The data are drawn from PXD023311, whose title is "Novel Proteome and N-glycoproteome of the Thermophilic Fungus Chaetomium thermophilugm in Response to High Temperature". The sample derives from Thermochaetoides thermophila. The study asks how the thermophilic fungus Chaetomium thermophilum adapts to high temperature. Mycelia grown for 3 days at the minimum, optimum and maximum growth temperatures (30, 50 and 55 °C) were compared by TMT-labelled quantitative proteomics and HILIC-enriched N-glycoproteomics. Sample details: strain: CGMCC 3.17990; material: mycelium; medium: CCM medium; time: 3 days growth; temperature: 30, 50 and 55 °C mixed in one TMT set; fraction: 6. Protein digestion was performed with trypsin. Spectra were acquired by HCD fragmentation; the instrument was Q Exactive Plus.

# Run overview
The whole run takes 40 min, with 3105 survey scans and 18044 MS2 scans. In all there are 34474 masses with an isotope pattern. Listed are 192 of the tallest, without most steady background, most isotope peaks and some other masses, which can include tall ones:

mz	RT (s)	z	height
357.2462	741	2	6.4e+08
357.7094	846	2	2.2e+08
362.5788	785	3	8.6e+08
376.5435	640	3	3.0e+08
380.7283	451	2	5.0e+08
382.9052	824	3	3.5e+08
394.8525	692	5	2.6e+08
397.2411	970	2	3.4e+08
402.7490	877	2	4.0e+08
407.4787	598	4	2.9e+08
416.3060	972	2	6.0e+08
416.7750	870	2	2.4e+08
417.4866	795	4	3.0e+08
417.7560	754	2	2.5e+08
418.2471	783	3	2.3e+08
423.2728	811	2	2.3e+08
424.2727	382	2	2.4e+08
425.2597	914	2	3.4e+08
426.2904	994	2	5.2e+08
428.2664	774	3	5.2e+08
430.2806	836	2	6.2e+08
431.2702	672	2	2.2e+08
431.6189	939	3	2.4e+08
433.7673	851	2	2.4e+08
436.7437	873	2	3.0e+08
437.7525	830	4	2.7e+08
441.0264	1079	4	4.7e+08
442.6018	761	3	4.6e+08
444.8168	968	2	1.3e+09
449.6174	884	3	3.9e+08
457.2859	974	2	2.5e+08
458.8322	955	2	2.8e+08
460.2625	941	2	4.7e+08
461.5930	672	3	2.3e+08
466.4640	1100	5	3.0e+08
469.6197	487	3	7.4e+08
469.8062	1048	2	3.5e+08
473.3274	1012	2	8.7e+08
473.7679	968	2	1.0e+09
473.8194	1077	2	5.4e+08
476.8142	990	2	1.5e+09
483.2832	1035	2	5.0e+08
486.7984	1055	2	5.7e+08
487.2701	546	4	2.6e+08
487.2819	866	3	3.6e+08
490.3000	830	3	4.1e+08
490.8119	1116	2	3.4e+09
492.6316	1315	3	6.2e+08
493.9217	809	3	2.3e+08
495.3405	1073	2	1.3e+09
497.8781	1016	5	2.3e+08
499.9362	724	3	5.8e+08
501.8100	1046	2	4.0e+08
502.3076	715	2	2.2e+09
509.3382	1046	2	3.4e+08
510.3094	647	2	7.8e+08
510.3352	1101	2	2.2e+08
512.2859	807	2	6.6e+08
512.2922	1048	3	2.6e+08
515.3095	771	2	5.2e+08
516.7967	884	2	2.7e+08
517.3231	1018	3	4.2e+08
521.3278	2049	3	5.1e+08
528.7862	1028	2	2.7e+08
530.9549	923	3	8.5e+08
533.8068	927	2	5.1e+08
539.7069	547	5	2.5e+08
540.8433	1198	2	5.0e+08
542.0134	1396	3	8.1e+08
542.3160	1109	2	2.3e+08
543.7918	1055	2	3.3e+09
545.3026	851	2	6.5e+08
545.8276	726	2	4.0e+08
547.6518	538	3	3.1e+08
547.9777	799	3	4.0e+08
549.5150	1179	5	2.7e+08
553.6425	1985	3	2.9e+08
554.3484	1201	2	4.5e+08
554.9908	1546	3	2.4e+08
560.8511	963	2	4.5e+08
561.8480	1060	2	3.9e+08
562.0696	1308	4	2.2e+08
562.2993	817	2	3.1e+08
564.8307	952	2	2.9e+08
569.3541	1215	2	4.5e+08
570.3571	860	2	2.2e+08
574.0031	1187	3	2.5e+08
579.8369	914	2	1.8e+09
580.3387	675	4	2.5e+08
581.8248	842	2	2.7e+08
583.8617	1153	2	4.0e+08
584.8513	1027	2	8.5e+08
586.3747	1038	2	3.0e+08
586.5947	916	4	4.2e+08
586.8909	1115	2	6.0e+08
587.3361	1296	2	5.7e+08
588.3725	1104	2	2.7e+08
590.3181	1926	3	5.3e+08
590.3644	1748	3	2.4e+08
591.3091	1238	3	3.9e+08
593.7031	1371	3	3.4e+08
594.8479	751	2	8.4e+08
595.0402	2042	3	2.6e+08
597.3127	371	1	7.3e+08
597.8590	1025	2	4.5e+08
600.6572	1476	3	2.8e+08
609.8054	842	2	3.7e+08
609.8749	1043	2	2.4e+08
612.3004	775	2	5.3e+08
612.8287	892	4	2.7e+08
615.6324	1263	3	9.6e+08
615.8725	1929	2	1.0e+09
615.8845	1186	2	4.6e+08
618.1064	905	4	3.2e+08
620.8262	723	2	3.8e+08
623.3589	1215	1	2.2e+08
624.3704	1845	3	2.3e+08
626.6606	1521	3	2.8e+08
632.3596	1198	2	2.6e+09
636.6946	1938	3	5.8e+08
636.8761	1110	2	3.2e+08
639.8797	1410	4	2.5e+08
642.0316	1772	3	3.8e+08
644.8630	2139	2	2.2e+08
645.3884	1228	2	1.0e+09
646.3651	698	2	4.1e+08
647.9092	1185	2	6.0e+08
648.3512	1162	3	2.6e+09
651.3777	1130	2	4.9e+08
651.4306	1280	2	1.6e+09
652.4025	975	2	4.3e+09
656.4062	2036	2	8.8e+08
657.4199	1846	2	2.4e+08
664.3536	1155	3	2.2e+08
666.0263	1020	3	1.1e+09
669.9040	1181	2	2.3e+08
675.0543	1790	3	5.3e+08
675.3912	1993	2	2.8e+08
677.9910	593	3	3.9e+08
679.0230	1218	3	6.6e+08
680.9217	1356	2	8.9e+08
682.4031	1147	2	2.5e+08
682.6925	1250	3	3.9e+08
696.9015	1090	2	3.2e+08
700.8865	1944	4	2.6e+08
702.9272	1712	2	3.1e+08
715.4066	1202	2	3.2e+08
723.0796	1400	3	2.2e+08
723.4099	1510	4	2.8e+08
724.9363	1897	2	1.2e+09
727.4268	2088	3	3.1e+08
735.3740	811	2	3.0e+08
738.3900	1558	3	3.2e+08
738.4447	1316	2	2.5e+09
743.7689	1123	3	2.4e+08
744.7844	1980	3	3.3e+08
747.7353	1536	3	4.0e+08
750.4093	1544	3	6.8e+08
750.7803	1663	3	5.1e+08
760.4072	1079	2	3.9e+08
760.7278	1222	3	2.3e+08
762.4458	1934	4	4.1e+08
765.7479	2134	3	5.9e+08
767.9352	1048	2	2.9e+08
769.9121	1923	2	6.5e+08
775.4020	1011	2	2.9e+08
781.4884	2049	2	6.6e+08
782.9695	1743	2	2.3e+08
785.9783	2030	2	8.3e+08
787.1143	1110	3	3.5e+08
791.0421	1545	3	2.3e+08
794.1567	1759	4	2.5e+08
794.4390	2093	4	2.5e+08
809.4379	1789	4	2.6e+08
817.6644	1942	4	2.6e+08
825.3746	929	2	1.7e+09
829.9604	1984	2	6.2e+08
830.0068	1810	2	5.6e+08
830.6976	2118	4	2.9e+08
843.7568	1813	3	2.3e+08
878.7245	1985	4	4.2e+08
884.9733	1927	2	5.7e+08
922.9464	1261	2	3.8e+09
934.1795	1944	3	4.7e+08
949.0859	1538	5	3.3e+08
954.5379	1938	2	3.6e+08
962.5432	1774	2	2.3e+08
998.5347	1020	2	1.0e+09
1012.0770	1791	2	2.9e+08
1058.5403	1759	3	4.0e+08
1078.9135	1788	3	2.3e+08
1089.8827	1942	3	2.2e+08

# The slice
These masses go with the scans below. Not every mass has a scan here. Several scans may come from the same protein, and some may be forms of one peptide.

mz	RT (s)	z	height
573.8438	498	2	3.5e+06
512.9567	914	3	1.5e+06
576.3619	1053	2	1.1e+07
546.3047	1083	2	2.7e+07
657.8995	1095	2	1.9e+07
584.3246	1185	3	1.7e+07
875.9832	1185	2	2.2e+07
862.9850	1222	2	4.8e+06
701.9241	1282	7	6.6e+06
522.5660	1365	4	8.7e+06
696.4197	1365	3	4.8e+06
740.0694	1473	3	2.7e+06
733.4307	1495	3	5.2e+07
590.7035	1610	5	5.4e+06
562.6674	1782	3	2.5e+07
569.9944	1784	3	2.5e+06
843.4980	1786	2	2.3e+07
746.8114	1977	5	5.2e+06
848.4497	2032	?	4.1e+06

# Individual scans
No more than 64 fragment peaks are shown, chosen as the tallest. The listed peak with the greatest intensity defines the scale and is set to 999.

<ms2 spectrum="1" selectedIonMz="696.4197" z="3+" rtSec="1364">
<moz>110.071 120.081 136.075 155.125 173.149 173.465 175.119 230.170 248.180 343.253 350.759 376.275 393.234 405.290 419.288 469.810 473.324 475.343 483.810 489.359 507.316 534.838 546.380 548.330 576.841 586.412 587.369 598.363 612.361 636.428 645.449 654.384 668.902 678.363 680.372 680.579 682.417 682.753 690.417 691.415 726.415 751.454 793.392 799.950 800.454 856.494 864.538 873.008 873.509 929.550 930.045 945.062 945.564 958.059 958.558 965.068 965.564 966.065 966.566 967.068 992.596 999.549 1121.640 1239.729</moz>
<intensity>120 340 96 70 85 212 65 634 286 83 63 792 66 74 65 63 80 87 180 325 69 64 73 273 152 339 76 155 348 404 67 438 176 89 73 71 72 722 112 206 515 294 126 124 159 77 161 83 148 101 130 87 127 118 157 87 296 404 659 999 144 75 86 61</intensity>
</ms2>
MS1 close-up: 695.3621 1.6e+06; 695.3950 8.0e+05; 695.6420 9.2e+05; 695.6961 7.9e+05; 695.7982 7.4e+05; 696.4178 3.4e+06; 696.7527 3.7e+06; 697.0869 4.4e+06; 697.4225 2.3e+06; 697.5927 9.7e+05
Peak assignments: [(110.071, "imm H"), (120.081, "imm F"), (230.170, "cleaved tag"), (343.253, "b1"), (350.759, "b2(2+)"), (376.275, "y1"), (419.288, "b3(2+)"), (483.810, "b4(2+)"), (489.359, "y2"), (548.330, "b5(2+)"), (576.841, "b6(2+)"), (612.361, "b7(2+)"), (636.428, "y3"), (668.902, "b8(2+)"), (690.417, "p-H2O(3+)"), (726.415, "b9(2+)"), (751.454, "y4"), (799.950, "b10(2+)"), (800.454, "b10(2+) M+1"), (856.494, "b11(2+)"), (864.538, "y5"), (873.008, "y11(2+)"), (873.509, "y11(2+) M+1"), (992.596, "y7"), (1121.640, "y8")]
Likeliest peptide: [+229.1629]-IK[+229.1629]HEEGALDFLK[+229.1629] (99%)

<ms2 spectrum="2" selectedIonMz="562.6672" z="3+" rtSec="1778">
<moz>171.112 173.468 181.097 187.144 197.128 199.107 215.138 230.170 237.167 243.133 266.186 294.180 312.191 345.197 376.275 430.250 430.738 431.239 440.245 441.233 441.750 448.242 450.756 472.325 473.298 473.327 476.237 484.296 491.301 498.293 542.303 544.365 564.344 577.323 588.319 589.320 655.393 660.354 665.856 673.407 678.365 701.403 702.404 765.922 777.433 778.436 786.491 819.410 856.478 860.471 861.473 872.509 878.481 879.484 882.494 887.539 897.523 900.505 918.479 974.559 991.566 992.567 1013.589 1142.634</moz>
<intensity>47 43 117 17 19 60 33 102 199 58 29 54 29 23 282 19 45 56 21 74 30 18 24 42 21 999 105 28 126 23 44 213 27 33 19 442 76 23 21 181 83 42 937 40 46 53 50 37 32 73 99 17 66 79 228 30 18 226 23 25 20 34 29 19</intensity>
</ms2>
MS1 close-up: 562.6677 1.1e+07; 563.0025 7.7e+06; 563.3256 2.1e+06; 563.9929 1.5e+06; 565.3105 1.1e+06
Peak assignments: [(171.112, "PT-CO internal"), (181.097, "PT-H2O internal"), (187.144, "TL-CO internal"), (197.128, "TL-H2O internal"), (199.107, "PT internal"), (215.138, "TL internal"), (230.170, "cleaved tag"), (237.167, "y2(2+)"), (243.133, "LE internal"), (294.180, "LPT-H2O internal"), (312.191, "LPT internal"), (345.197, "b1"), (376.275, "y1"), (441.233, "PTLE internal"), (448.242, "a2"), (473.327, "y2"), (476.237, "b2"), (544.365, "y3"), (589.320, "b3"), (655.393, "y4-H2O"), (673.407, "y4"), (702.404, "b4"), (786.491, "y5"), (872.509, "a6"), (882.494, "b6-H2O"), (887.539, "y6"), (900.505, "b6"), (1013.589, "b7"), (1142.634, "b8")]
Likeliest peptide: [+229.1629]-DMLLPTLEAPK[+229.1629] (99%)

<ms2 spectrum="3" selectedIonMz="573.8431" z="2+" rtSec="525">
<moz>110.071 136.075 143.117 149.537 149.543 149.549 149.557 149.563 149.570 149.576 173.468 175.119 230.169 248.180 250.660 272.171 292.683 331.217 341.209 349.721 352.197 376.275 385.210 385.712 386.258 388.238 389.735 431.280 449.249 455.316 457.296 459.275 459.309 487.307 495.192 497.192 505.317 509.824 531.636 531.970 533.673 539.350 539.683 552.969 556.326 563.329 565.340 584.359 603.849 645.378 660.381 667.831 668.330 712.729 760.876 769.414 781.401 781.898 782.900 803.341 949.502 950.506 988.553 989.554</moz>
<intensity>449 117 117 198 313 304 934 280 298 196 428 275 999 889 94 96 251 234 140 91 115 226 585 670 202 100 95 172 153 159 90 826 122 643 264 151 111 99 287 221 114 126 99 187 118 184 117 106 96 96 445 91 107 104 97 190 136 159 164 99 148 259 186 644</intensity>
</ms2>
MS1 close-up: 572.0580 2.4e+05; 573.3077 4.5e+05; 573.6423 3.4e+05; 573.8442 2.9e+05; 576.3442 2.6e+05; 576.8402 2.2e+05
Peak assignments: [(175.119, "y1"), (230.169, "cleaved tag"), (272.171, "y2"), (341.209, "b4(2+)"), (352.197, "y3-NH3"), (389.735, "b5(2+)"), (449.249, "y4-NH3"), (459.309, "a2"), (487.307, "b2"), (563.329, "y5"), (584.359, "b3"), (660.381, "y6")]
Likeliest peptide: [+42.0106]-SK[+229.1629]PPPPPR (99%)

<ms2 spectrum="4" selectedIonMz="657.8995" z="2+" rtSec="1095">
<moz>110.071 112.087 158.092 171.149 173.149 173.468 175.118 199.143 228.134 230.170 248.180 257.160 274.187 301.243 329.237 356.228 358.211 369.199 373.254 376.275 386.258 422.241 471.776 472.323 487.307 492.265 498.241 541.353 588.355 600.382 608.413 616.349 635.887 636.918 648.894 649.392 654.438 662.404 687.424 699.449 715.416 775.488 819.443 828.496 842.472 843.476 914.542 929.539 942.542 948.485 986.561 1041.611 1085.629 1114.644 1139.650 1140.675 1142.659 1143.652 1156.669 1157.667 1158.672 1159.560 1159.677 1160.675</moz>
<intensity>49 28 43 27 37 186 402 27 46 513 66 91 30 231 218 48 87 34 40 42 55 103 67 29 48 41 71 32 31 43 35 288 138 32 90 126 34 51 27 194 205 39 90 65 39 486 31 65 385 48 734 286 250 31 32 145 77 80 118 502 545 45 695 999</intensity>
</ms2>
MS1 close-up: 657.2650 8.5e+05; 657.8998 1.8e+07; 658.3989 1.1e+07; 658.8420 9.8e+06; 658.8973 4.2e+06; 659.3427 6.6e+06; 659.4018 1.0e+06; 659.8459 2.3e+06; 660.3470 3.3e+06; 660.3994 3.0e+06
Peak assignments: [(112.087, "imm R-NH3"), (158.092, "y1-NH3"), (171.149, "VV-CO internal"), (175.118, "y1"), (199.143, "VV internal"), (228.134, "VQ internal"), (230.170, "cleaved tag"), (257.160, "y2-NH3"), (274.187, "y2"), (301.243, "a1"), (329.237, "b1"), (356.228, "y3-NH3"), (373.254, "y3"), (386.258, "b2"), (472.323, "y4"), (487.307, "b3"), (588.355, "a4"), (600.382, "y5"), (616.349, "b4"), (648.894, "p-H2O(2+)"), (649.392, "p-NH3(2+)"), (687.424, "a5"), (699.449, "y6"), (715.416, "b5"), (828.496, "y7"), (843.476, "b6"), (929.539, "y8"), (942.542, "b7"), (986.561, "y9"), (1041.611, "b8"), (1140.675, "b9")]
Likeliest peptide: [+229.1629]-VGTEVQVVVR (99%)
Further peaks fit a co-eluting peptide: [+229.1629]-FDLVDEHGR (2+), giving y3 369.199, b2 492.265, y4 498.241, b5 819.443, b6 948.485

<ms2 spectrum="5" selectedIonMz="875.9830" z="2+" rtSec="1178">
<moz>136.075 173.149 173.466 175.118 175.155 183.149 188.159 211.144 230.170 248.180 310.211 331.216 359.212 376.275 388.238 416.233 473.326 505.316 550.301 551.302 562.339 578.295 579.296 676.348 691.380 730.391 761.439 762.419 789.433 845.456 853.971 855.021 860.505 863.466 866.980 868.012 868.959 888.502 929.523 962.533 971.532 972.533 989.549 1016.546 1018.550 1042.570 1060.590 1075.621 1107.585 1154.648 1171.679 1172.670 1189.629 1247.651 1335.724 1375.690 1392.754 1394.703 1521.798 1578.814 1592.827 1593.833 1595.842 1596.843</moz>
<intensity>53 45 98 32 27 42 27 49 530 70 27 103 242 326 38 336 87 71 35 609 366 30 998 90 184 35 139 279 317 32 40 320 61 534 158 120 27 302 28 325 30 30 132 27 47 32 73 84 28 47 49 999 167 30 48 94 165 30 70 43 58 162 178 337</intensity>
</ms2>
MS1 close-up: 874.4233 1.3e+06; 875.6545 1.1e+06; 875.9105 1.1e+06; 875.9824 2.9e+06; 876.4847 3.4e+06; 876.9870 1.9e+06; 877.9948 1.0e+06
Peak assignments: [(136.075, "imm Y"), (183.149, "PI-CO internal"), (211.144, "PI internal"), (230.170, "cleaved tag"), (310.211, "PIV internal"), (331.216, "a1"), (359.212, "b1"), (376.275, "y1"), (388.238, "a2"), (416.233, "b2"), (505.316, "y2"), (551.302, "a3"), (562.339, "y3"), (579.296, "b3"), (676.348, "b4"), (691.380, "y4"), (761.439, "a5"), (762.419, "y5"), (789.433, "b5"), (845.456, "y6-H2O"), (860.505, "a6"), (863.466, "y6"), (866.980, "p-H2O(2+)"), (888.502, "b6"), (962.533, "y7"), (971.532, "b7-H2O"), (972.533, "b7-H2O M+1"), (989.549, "b7"), (1042.570, "b8-H2O"), (1060.590, "b8"), (1075.621, "y8"), (1154.648, "y9-H2O"), (1172.670, "y9"), (1189.629, "b9"), (1335.724, "y10"), (1375.690, "b11"), (1392.754, "y11")]
Likeliest peptide: [+229.1629]-EGYPIVTAEGEK[+229.1629] (99%)

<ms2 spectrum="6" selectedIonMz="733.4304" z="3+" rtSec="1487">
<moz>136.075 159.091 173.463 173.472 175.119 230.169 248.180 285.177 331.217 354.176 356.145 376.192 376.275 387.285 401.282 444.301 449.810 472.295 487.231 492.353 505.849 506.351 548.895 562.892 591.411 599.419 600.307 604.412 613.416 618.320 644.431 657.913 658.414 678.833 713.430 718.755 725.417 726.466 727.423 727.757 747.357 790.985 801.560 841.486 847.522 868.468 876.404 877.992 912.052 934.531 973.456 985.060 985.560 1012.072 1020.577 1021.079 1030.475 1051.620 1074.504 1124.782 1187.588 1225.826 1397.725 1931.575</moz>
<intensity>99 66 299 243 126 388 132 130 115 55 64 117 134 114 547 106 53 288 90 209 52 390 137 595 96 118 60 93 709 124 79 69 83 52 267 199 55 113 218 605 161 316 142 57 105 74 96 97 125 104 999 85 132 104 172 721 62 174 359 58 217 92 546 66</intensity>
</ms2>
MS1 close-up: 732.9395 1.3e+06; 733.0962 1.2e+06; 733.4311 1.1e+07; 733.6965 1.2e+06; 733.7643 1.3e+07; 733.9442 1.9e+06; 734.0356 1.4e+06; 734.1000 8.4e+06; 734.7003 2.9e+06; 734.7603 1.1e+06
Peak assignments: [(175.119, "y1"), (230.169, "cleaved tag"), (331.217, "b1"), (356.145, "PEE internal"), (376.192, "y3"), (401.282, "b3(2+)"), (444.301, "b2"), (449.810, "b4(2+)"), (487.231, "y8(2+)"), (506.351, "b5(2+)"), (562.892, "b6(2+)"), (600.307, "y5-H2O"), (604.412, "b7-H2O(2+)"), (613.416, "b7(2+)"), (618.320, "y5"), (726.466, "b9(2+)"), (727.423, "p-H2O(3+)"), (727.757, "p-NH3(3+)"), (747.357, "y6"), (790.985, "b10(2+)"), (801.560, "b3"), (847.522, "b11(2+)"), (876.404, "y7"), (877.992, "y13(2+)"), (912.052, "b12(2+)"), (934.531, "y14(2+)"), (973.456, "y8"), (1074.504, "y9"), (1124.782, "b6"), (1187.588, "y10"), (1225.826, "b7"), (1397.725, "y12")]
Likeliest peptide: [+229.1629]-TLK[+229.1629]PLLTPEELENSR (99%)

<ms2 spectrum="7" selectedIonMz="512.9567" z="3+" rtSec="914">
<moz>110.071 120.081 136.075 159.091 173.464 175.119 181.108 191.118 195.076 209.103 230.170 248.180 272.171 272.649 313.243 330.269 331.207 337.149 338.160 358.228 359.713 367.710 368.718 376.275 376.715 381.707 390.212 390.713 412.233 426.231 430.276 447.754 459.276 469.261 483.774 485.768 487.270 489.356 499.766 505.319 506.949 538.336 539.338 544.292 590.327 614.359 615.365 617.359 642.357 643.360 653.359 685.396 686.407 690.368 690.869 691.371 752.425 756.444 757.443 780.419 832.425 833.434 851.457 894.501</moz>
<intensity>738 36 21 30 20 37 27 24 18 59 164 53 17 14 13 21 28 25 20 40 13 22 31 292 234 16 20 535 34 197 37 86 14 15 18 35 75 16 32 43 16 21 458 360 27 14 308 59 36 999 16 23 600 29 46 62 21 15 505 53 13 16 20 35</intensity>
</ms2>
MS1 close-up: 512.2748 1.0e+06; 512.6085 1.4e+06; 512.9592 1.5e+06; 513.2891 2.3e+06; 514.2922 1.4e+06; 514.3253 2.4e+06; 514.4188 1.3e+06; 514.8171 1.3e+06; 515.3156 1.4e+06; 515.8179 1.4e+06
Peak assignments: [(110.071, "imm H"), (120.081, "imm F"), (136.075, "imm Y"), (181.108, "HA-CO internal"), (209.103, "HA internal"), (230.170, "cleaved tag"), (358.228, "b1"), (376.275, "y1"), (381.707, "b5-H2O(2+)"), (390.713, "b5(2+)"), (426.231, "b6(2+)"), (447.754, "y5(2+)"), (459.276, "a2"), (469.261, "b2-H2O"), (487.270, "b2"), (499.766, "b7(2+)"), (506.949, "p-H2O(3+)"), (539.338, "y2"), (544.292, "b3"), (615.365, "a4"), (643.360, "b4"), (686.407, "y3"), (752.425, "a5"), (757.443, "y4"), (780.419, "b5"), (851.457, "b6"), (894.501, "y5")]
Likeliest peptide: [+229.1629]-QEGVHAFYK[+229.1629] (99%)

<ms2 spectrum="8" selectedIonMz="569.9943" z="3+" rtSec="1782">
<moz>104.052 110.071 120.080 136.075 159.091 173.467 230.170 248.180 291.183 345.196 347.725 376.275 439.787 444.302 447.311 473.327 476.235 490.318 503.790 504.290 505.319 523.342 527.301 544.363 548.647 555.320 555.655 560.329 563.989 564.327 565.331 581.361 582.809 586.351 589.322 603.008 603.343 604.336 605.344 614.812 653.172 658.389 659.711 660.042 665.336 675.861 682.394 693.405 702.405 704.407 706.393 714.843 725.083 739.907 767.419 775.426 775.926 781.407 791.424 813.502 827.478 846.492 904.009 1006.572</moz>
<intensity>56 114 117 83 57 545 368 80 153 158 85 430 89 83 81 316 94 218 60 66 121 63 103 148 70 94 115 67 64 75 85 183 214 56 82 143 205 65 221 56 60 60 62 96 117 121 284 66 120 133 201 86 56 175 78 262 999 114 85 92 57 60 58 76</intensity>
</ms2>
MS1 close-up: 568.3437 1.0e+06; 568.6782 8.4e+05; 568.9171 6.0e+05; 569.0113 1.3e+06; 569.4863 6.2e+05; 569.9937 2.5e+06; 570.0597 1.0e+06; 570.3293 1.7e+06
Compared with scan 2, the neutral mass is about 21.98 Da heavier. Recurring here: scan 2's b1, b2, b3, b4, y1, y2 and y3.
Peak assignments: [(104.052, "imm M"), (230.170, "cleaved tag"), (345.196, "b1"), (376.275, "y1"), (473.327, "y2"), (476.235, "b2"), (503.790, "y7(2+)"), (504.290, "y7(2+) M+1"), (544.363, "y3"), (560.329, "y8(2+)"), (563.989, "p-H2O(3+)"), (564.327, "p-H2O(3+) M+1"), (589.322, "b3"), (682.394, "y10(2+)"), (702.405, "b4"), (1006.572, "y7")]
Likeliest peptide: [+229.1629]-DMLLPTLEAPK[+229.1629] plus a sodium ion in place of a proton (+21.982 Da), site not determined (90%)

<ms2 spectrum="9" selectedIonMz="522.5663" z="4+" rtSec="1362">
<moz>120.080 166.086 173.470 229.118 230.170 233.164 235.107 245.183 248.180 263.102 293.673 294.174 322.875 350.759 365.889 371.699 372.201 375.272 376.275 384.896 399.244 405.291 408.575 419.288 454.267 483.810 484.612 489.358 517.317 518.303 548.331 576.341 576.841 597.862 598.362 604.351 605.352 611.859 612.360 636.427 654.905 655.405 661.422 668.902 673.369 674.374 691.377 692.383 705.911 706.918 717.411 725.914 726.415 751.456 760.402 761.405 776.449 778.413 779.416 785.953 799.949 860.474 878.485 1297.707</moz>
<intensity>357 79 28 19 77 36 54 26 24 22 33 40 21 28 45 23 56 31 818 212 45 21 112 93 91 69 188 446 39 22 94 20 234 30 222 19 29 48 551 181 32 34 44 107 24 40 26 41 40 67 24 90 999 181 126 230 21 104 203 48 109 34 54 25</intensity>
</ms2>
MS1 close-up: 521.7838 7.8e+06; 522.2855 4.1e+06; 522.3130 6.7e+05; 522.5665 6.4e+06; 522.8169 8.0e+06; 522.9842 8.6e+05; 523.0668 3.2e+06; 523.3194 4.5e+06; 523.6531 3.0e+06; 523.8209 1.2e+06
The same neutral mass as scan 1, in a different charge state and at about the same time. Recurring here: that scan's b7(2+), b8(2+), b9(2+), b10(2+), y1, y2, y3 and y4.
Peak assignments: [(120.080, "imm F"), (229.118, "LD internal"), (230.170, "cleaved tag"), (235.107, "DF-CO internal"), (245.183, "y2(2+)"), (263.102, "DF internal"), (322.875, "b4(3+)"), (350.759, "b2(2+)"), (365.889, "b5(3+)"), (376.275, "y1"), (384.896, "b6(3+)"), (408.575, "b7(3+)"), (419.288, "b3(2+)"), (483.810, "b4(2+)"), (484.612, "b9(3+)"), (489.358, "y2"), (548.331, "b5(2+)"), (576.841, "b6(2+)"), (612.360, "b7(2+)"), (636.427, "y3"), (668.902, "b8(2+)"), (717.411, "b9-H2O(2+)"), (726.415, "b9(2+)"), (751.456, "y4"), (799.949, "b10(2+)")]
Likeliest peptide: [+229.1629]-IK[+229.1629]HEEGALDFLK[+229.1629] (99%)

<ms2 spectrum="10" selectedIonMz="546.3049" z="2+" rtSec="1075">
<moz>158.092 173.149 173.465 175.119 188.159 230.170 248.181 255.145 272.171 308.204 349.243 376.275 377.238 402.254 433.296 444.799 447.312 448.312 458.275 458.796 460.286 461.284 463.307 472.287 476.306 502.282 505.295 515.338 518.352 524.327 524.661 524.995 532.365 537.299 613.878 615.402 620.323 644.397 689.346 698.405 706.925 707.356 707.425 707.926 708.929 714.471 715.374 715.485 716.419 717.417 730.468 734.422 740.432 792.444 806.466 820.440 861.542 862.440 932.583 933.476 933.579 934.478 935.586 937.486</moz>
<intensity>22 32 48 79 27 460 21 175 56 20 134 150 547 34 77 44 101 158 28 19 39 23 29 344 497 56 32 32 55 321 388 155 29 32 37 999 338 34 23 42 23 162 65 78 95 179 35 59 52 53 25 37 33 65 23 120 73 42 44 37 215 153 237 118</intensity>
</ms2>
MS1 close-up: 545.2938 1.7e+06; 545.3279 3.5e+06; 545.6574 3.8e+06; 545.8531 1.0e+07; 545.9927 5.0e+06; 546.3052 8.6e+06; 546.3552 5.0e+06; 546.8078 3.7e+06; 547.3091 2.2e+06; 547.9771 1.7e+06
Peak assignments: [(158.092, "y1-NH3"), (175.119, "y1"), (230.170, "cleaved tag"), (255.145, "y2-NH3"), (272.171, "y2"), (349.243, "a1"), (377.238, "b1"), (472.287, "y4"), (505.295, "b2"), (537.299, "p-H2O(2+)"), (620.323, "b3"), (689.346, "b4-H2O"), (707.356, "b4"), (715.374, "y6"), (792.444, "a5"), (820.440, "b5")]
Likeliest peptide: [+229.1629]-FQDSLPR (99%)

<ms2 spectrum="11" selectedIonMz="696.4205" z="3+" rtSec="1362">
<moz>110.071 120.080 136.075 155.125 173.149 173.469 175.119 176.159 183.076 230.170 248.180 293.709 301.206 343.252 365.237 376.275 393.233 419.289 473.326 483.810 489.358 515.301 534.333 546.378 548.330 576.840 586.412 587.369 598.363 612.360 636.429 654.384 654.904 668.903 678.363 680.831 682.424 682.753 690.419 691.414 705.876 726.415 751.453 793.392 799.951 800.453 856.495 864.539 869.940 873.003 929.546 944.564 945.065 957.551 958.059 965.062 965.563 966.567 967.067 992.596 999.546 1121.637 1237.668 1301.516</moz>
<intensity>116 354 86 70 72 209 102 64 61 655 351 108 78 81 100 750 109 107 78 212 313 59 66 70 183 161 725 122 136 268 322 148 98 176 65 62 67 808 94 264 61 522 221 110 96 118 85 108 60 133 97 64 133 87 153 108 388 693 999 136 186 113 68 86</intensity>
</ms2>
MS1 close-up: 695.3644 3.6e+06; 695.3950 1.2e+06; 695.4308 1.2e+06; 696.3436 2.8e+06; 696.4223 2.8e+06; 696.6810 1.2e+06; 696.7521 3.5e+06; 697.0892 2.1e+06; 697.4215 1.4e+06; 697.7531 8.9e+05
The same precursor as scan 1 and at about the same time. Shared peaks include that scan's y1, y2, y3, y4, y5, y7, y8 and y11(2+).
Peak assignments: [(110.071, "imm H"), (120.080, "imm F"), (230.170, "cleaved tag"), (343.252, "b1"), (376.275, "y1"), (419.289, "b3(2+)"), (483.810, "b4(2+)"), (489.358, "y2"), (548.330, "b5(2+)"), (576.840, "b6(2+)"), (612.360, "b7(2+)"), (636.429, "y3"), (668.903, "b8(2+)"), (690.419, "p-H2O(3+)"), (726.415, "b9(2+)"), (751.453, "y4"), (799.951, "b10(2+)"), (800.453, "b10(2+) M+1"), (856.495, "b11(2+)"), (864.539, "y5"), (873.003, "y11(2+)"), (992.596, "y7"), (1121.637, "y8")]
Likeliest peptide: [+229.1629]-IK[+229.1629]HEEGALDFLK[+229.1629] (99%)

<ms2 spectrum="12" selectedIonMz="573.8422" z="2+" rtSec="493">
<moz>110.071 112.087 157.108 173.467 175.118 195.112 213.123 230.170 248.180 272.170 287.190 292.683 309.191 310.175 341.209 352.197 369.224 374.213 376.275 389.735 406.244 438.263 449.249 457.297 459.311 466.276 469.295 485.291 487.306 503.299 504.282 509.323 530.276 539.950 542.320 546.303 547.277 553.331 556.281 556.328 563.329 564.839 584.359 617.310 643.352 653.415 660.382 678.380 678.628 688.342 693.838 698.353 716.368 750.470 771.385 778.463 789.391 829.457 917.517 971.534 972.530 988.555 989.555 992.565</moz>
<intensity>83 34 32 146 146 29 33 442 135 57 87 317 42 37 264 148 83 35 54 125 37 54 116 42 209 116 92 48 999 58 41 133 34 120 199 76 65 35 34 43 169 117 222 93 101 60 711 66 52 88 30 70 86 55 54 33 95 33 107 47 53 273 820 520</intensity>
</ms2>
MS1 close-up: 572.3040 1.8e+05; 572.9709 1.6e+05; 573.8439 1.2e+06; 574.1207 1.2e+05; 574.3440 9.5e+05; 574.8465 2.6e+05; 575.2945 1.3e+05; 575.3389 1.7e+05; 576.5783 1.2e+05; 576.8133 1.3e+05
Same precursor as scan 3. Shared peaks include that scan's b2, b3, b4(2+), b5(2+), y1, y2, y5 and y6.
Peak assignments: [(112.087, "imm R-NH3"), (157.108, "y1-H2O"), (175.118, "y1"), (195.112, "PP internal"), (230.170, "cleaved tag"), (272.170, "y2"), (341.209, "b4(2+)"), (352.197, "y3-NH3"), (369.224, "y3"), (389.735, "b5(2+)"), (438.263, "b6(2+)"), (449.249, "y4-NH3"), (459.311, "a2"), (466.276, "y4"), (469.295, "b2-H2O"), (487.306, "b2"), (509.323, "y7(2+)"), (546.303, "y5-NH3"), (563.329, "y5"), (564.839, "p-H2O(2+)"), (584.359, "b3"), (643.352, "y6-NH3"), (660.382, "y6"), (750.470, "a5"), (778.463, "b5")]
Likeliest peptide: [+42.0106]-SK[+229.1629]PPPPPR (99%)

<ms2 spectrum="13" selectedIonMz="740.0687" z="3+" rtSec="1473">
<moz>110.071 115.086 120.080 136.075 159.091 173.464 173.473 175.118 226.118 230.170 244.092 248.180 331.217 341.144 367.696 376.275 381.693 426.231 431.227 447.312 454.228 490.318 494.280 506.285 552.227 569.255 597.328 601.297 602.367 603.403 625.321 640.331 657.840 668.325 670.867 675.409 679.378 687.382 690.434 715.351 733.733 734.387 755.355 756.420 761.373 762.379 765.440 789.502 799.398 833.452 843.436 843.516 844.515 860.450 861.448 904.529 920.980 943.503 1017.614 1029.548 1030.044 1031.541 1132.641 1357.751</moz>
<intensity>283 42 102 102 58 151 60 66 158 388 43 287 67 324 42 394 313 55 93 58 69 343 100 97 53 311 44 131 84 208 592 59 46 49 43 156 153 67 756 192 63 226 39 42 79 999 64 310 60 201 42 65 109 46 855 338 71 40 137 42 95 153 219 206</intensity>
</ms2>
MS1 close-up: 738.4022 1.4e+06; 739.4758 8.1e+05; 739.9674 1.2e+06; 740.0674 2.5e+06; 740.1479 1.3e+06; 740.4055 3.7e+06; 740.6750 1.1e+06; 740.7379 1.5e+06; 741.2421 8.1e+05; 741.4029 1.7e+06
Peak assignments: [(110.071, "imm H"), (136.075, "imm Y"), (226.118, "PQ internal"), (230.170, "cleaved tag"), (244.092, "QD internal"), (331.217, "b1"), (341.144, "PQD internal"), (376.275, "y1"), (381.693, "b4(2+)"), (431.227, "b5(2+)"), (454.228, "PQDL internal"), (490.318, "y2"), (494.280, "b2"), (569.255, "PQDLD internal"), (597.328, "a3"), (601.297, "b8(2+)"), (603.403, "y3"), (625.321, "b3"), (657.840, "b9(2+)"), (668.325, "PQDLDV internal"), (670.867, "y10-NH3(2+)"), (679.378, "y10(2+)"), (690.434, "y4"), (715.351, "b10(2+)"), (734.387, "p-NH3(3+)"), (762.379, "b4"), (789.502, "y5"), (799.398, "b12-H2O(2+)"), (833.452, "a5"), (843.436, "b5-H2O"), (861.448, "b5"), (904.529, "y6"), (1017.614, "y7"), (1132.641, "y8"), (1357.751, "y10")]
Likeliest peptide: [+229.1629]-TYMHVPQDLDVSLNK[+229.1629] (99%)

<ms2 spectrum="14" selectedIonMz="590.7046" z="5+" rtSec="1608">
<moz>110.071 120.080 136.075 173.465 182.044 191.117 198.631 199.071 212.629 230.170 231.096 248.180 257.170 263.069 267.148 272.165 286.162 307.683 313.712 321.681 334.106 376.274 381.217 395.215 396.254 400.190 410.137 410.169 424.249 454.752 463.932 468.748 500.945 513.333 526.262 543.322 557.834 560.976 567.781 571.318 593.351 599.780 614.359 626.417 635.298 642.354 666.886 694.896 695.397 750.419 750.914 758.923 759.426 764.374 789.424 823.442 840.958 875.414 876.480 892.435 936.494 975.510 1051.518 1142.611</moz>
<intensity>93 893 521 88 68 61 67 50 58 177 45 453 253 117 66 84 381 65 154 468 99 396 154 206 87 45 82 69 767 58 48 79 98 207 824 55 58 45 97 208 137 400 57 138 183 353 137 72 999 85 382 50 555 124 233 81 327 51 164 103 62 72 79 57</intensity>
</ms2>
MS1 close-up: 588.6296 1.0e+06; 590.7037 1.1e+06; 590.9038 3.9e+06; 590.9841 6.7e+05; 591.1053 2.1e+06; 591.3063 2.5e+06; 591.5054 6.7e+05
Peak assignments: nothing assigned
Likeliest peptide: unidentified

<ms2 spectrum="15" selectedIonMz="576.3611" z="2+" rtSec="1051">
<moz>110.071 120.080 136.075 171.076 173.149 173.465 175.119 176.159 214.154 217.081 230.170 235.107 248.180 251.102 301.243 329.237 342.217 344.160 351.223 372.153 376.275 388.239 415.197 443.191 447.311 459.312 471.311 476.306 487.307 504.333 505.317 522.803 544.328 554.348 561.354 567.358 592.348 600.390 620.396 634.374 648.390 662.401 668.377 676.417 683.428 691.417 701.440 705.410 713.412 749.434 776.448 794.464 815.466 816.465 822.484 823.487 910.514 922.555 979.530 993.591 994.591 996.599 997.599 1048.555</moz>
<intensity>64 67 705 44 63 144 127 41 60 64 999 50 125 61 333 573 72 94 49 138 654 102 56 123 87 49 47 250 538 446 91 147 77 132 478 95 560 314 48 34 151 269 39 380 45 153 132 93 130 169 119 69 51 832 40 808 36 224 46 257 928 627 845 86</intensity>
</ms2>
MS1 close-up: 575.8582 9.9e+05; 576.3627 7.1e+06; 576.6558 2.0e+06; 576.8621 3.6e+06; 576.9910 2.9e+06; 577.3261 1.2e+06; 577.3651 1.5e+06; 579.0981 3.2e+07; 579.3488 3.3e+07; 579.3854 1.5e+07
Peak assignments: [(120.080, "imm F"), (230.170, "cleaved tag"), (301.243, "a1"), (329.237, "b1"), (376.275, "y1"), (447.311, "y2"), (476.306, "b2"), (487.307, "y3-NH3"), (504.333, "y3"), (567.358, "p-H2O(2+)"), (620.396, "a4"), (648.390, "b4"), (676.417, "y5"), (705.410, "b5"), (776.448, "b6"), (823.487, "y6")]
Likeliest peptide: [+229.1629]-VFTAGAK[+229.1629] (95%)
Further peaks fit a co-eluting peptide: [+229.1629]-SAVITDYSTGQK[+229.1629] (3+), giving b2 388.239, y3 561.354, b4 600.390, y4 662.401, b5 701.440, y5 749.434, b6 816.465, b7 979.530

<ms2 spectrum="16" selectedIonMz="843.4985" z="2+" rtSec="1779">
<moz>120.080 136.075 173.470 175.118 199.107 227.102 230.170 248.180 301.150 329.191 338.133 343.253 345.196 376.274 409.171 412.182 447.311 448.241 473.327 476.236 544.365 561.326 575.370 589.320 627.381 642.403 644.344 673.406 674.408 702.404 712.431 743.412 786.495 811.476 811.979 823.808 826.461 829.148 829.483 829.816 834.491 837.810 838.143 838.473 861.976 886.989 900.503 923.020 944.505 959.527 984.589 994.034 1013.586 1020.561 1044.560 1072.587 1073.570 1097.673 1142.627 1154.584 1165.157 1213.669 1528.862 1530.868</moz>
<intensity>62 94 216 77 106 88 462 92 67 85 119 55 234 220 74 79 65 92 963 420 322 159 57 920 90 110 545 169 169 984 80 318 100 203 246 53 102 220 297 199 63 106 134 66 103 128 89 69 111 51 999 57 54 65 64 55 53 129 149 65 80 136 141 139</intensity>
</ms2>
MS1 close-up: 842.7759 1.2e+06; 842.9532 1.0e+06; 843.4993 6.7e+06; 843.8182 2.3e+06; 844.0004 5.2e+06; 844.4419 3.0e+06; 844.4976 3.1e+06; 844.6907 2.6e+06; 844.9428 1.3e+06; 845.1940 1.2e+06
Same neutral mass as scan 2, at another charge and at about the same time. Shared peaks include that scan's b6, b7, b8, y1, y2, y3, y4 and y5.
Peak assignments: [(199.107, "PT internal"), (230.170, "cleaved tag"), (345.196, "b1"), (376.274, "y1"), (448.241, "a2"), (473.327, "y2"), (476.236, "b2"), (544.365, "y3"), (561.326, "a3"), (589.320, "b3"), (673.406, "y4"), (674.408, "a4"), (702.404, "b4"), (786.495, "y5"), (834.491, "p-H2O(2+)"), (900.503, "b6"), (984.589, "y7"), (1013.586, "b7"), (1097.673, "y8"), (1142.627, "b8"), (1213.669, "b9")]
Likeliest peptide: [+229.1629]-DMLLPTLEAPK[+229.1629] (99%)

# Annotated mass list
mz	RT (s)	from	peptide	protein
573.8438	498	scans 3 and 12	[+42.0106]-SK[+229.1629]PPPPPR	Uncharacterized protein (G0S413)
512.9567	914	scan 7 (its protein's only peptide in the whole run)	[+229.1629]-QEGVHAFYK[+229.1629]	Putative mitochondrial succinate-fumarate transporter protein (G0S3M5) (rests on one peptide)
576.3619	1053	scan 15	[+229.1629]-VFTAGAK[+229.1629]	Uncharacterized protein (G0S2N1)
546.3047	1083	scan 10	[+229.1629]-FQDSLPR	Carnitine O-acetyltransferase, mitochondrial (G0S646)
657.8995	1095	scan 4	[+229.1629]-VGTEVQVVVR	Aminomethyltransferase (G0S0G0)
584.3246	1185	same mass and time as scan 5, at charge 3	[+229.1629]-EGYPIVTAEGEK[+229.1629]	Aminomethyltransferase (G0S0G0)
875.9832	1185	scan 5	[+229.1629]-EGYPIVTAEGEK[+229.1629]	Aminomethyltransferase (G0S0G0)
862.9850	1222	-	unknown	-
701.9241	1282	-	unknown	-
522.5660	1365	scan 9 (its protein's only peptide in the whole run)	[+229.1629]-IK[+229.1629]HEEGALDFLK[+229.1629]	Trehalase (G0SE50) (rests on one peptide)
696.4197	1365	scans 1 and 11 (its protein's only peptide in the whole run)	[+229.1629]-IK[+229.1629]HEEGALDFLK[+229.1629]	Trehalase (G0SE50) (rests on one peptide)
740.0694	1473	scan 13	[+229.1629]-TYMHVPQDLDVSLNK[+229.1629]	Uncharacterized protein (G0S2N1)
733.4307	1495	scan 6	[+229.1629]-TLK[+229.1629]PLLTPEELENSR	Carnitine O-acetyltransferase, mitochondrial (G0S646)
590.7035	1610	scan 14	unknown	-
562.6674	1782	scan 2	[+229.1629]-DMLLPTLEAPK[+229.1629]	Carnitine O-acetyltransferase, mitochondrial (G0S646)
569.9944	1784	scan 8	[+229.1629]-DMLLPTLEAPK[+229.1629] and a sodium ion in place of a proton (+21.982 Da), position not fixed by the fragments	Carnitine O-acetyltransferase, mitochondrial (G0S646)
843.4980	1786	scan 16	[+229.1629]-DMLLPTLEAPK[+229.1629]	Carnitine O-acetyltransferase, mitochondrial (G0S646)
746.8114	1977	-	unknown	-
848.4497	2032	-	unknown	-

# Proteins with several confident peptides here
- Scans 2, 6, 8, 10 and 16: 3 peptides of Carnitine O-acetyltransferase, mitochondrial (CTHT_0034140, G0S646, Chaetomium thermophilum). These scans cover residues 28-34, 50-64 and 598-608 of its 611 residues.
- Scans 4 and 5: 2 peptides of Aminomethyltransferase (CTHT_0009890, G0S0G0, Chaetomium thermophilum). These scans cover residues 408-419 and 448-457 of its 481 residues.
- Scans 13 and 15: 2 peptides of Uncharacterized protein (CTHT_0017830, G0S2N1, Chaetomium thermophilum). These scans cover residues 216-230 and 534-540 of its 547 residues.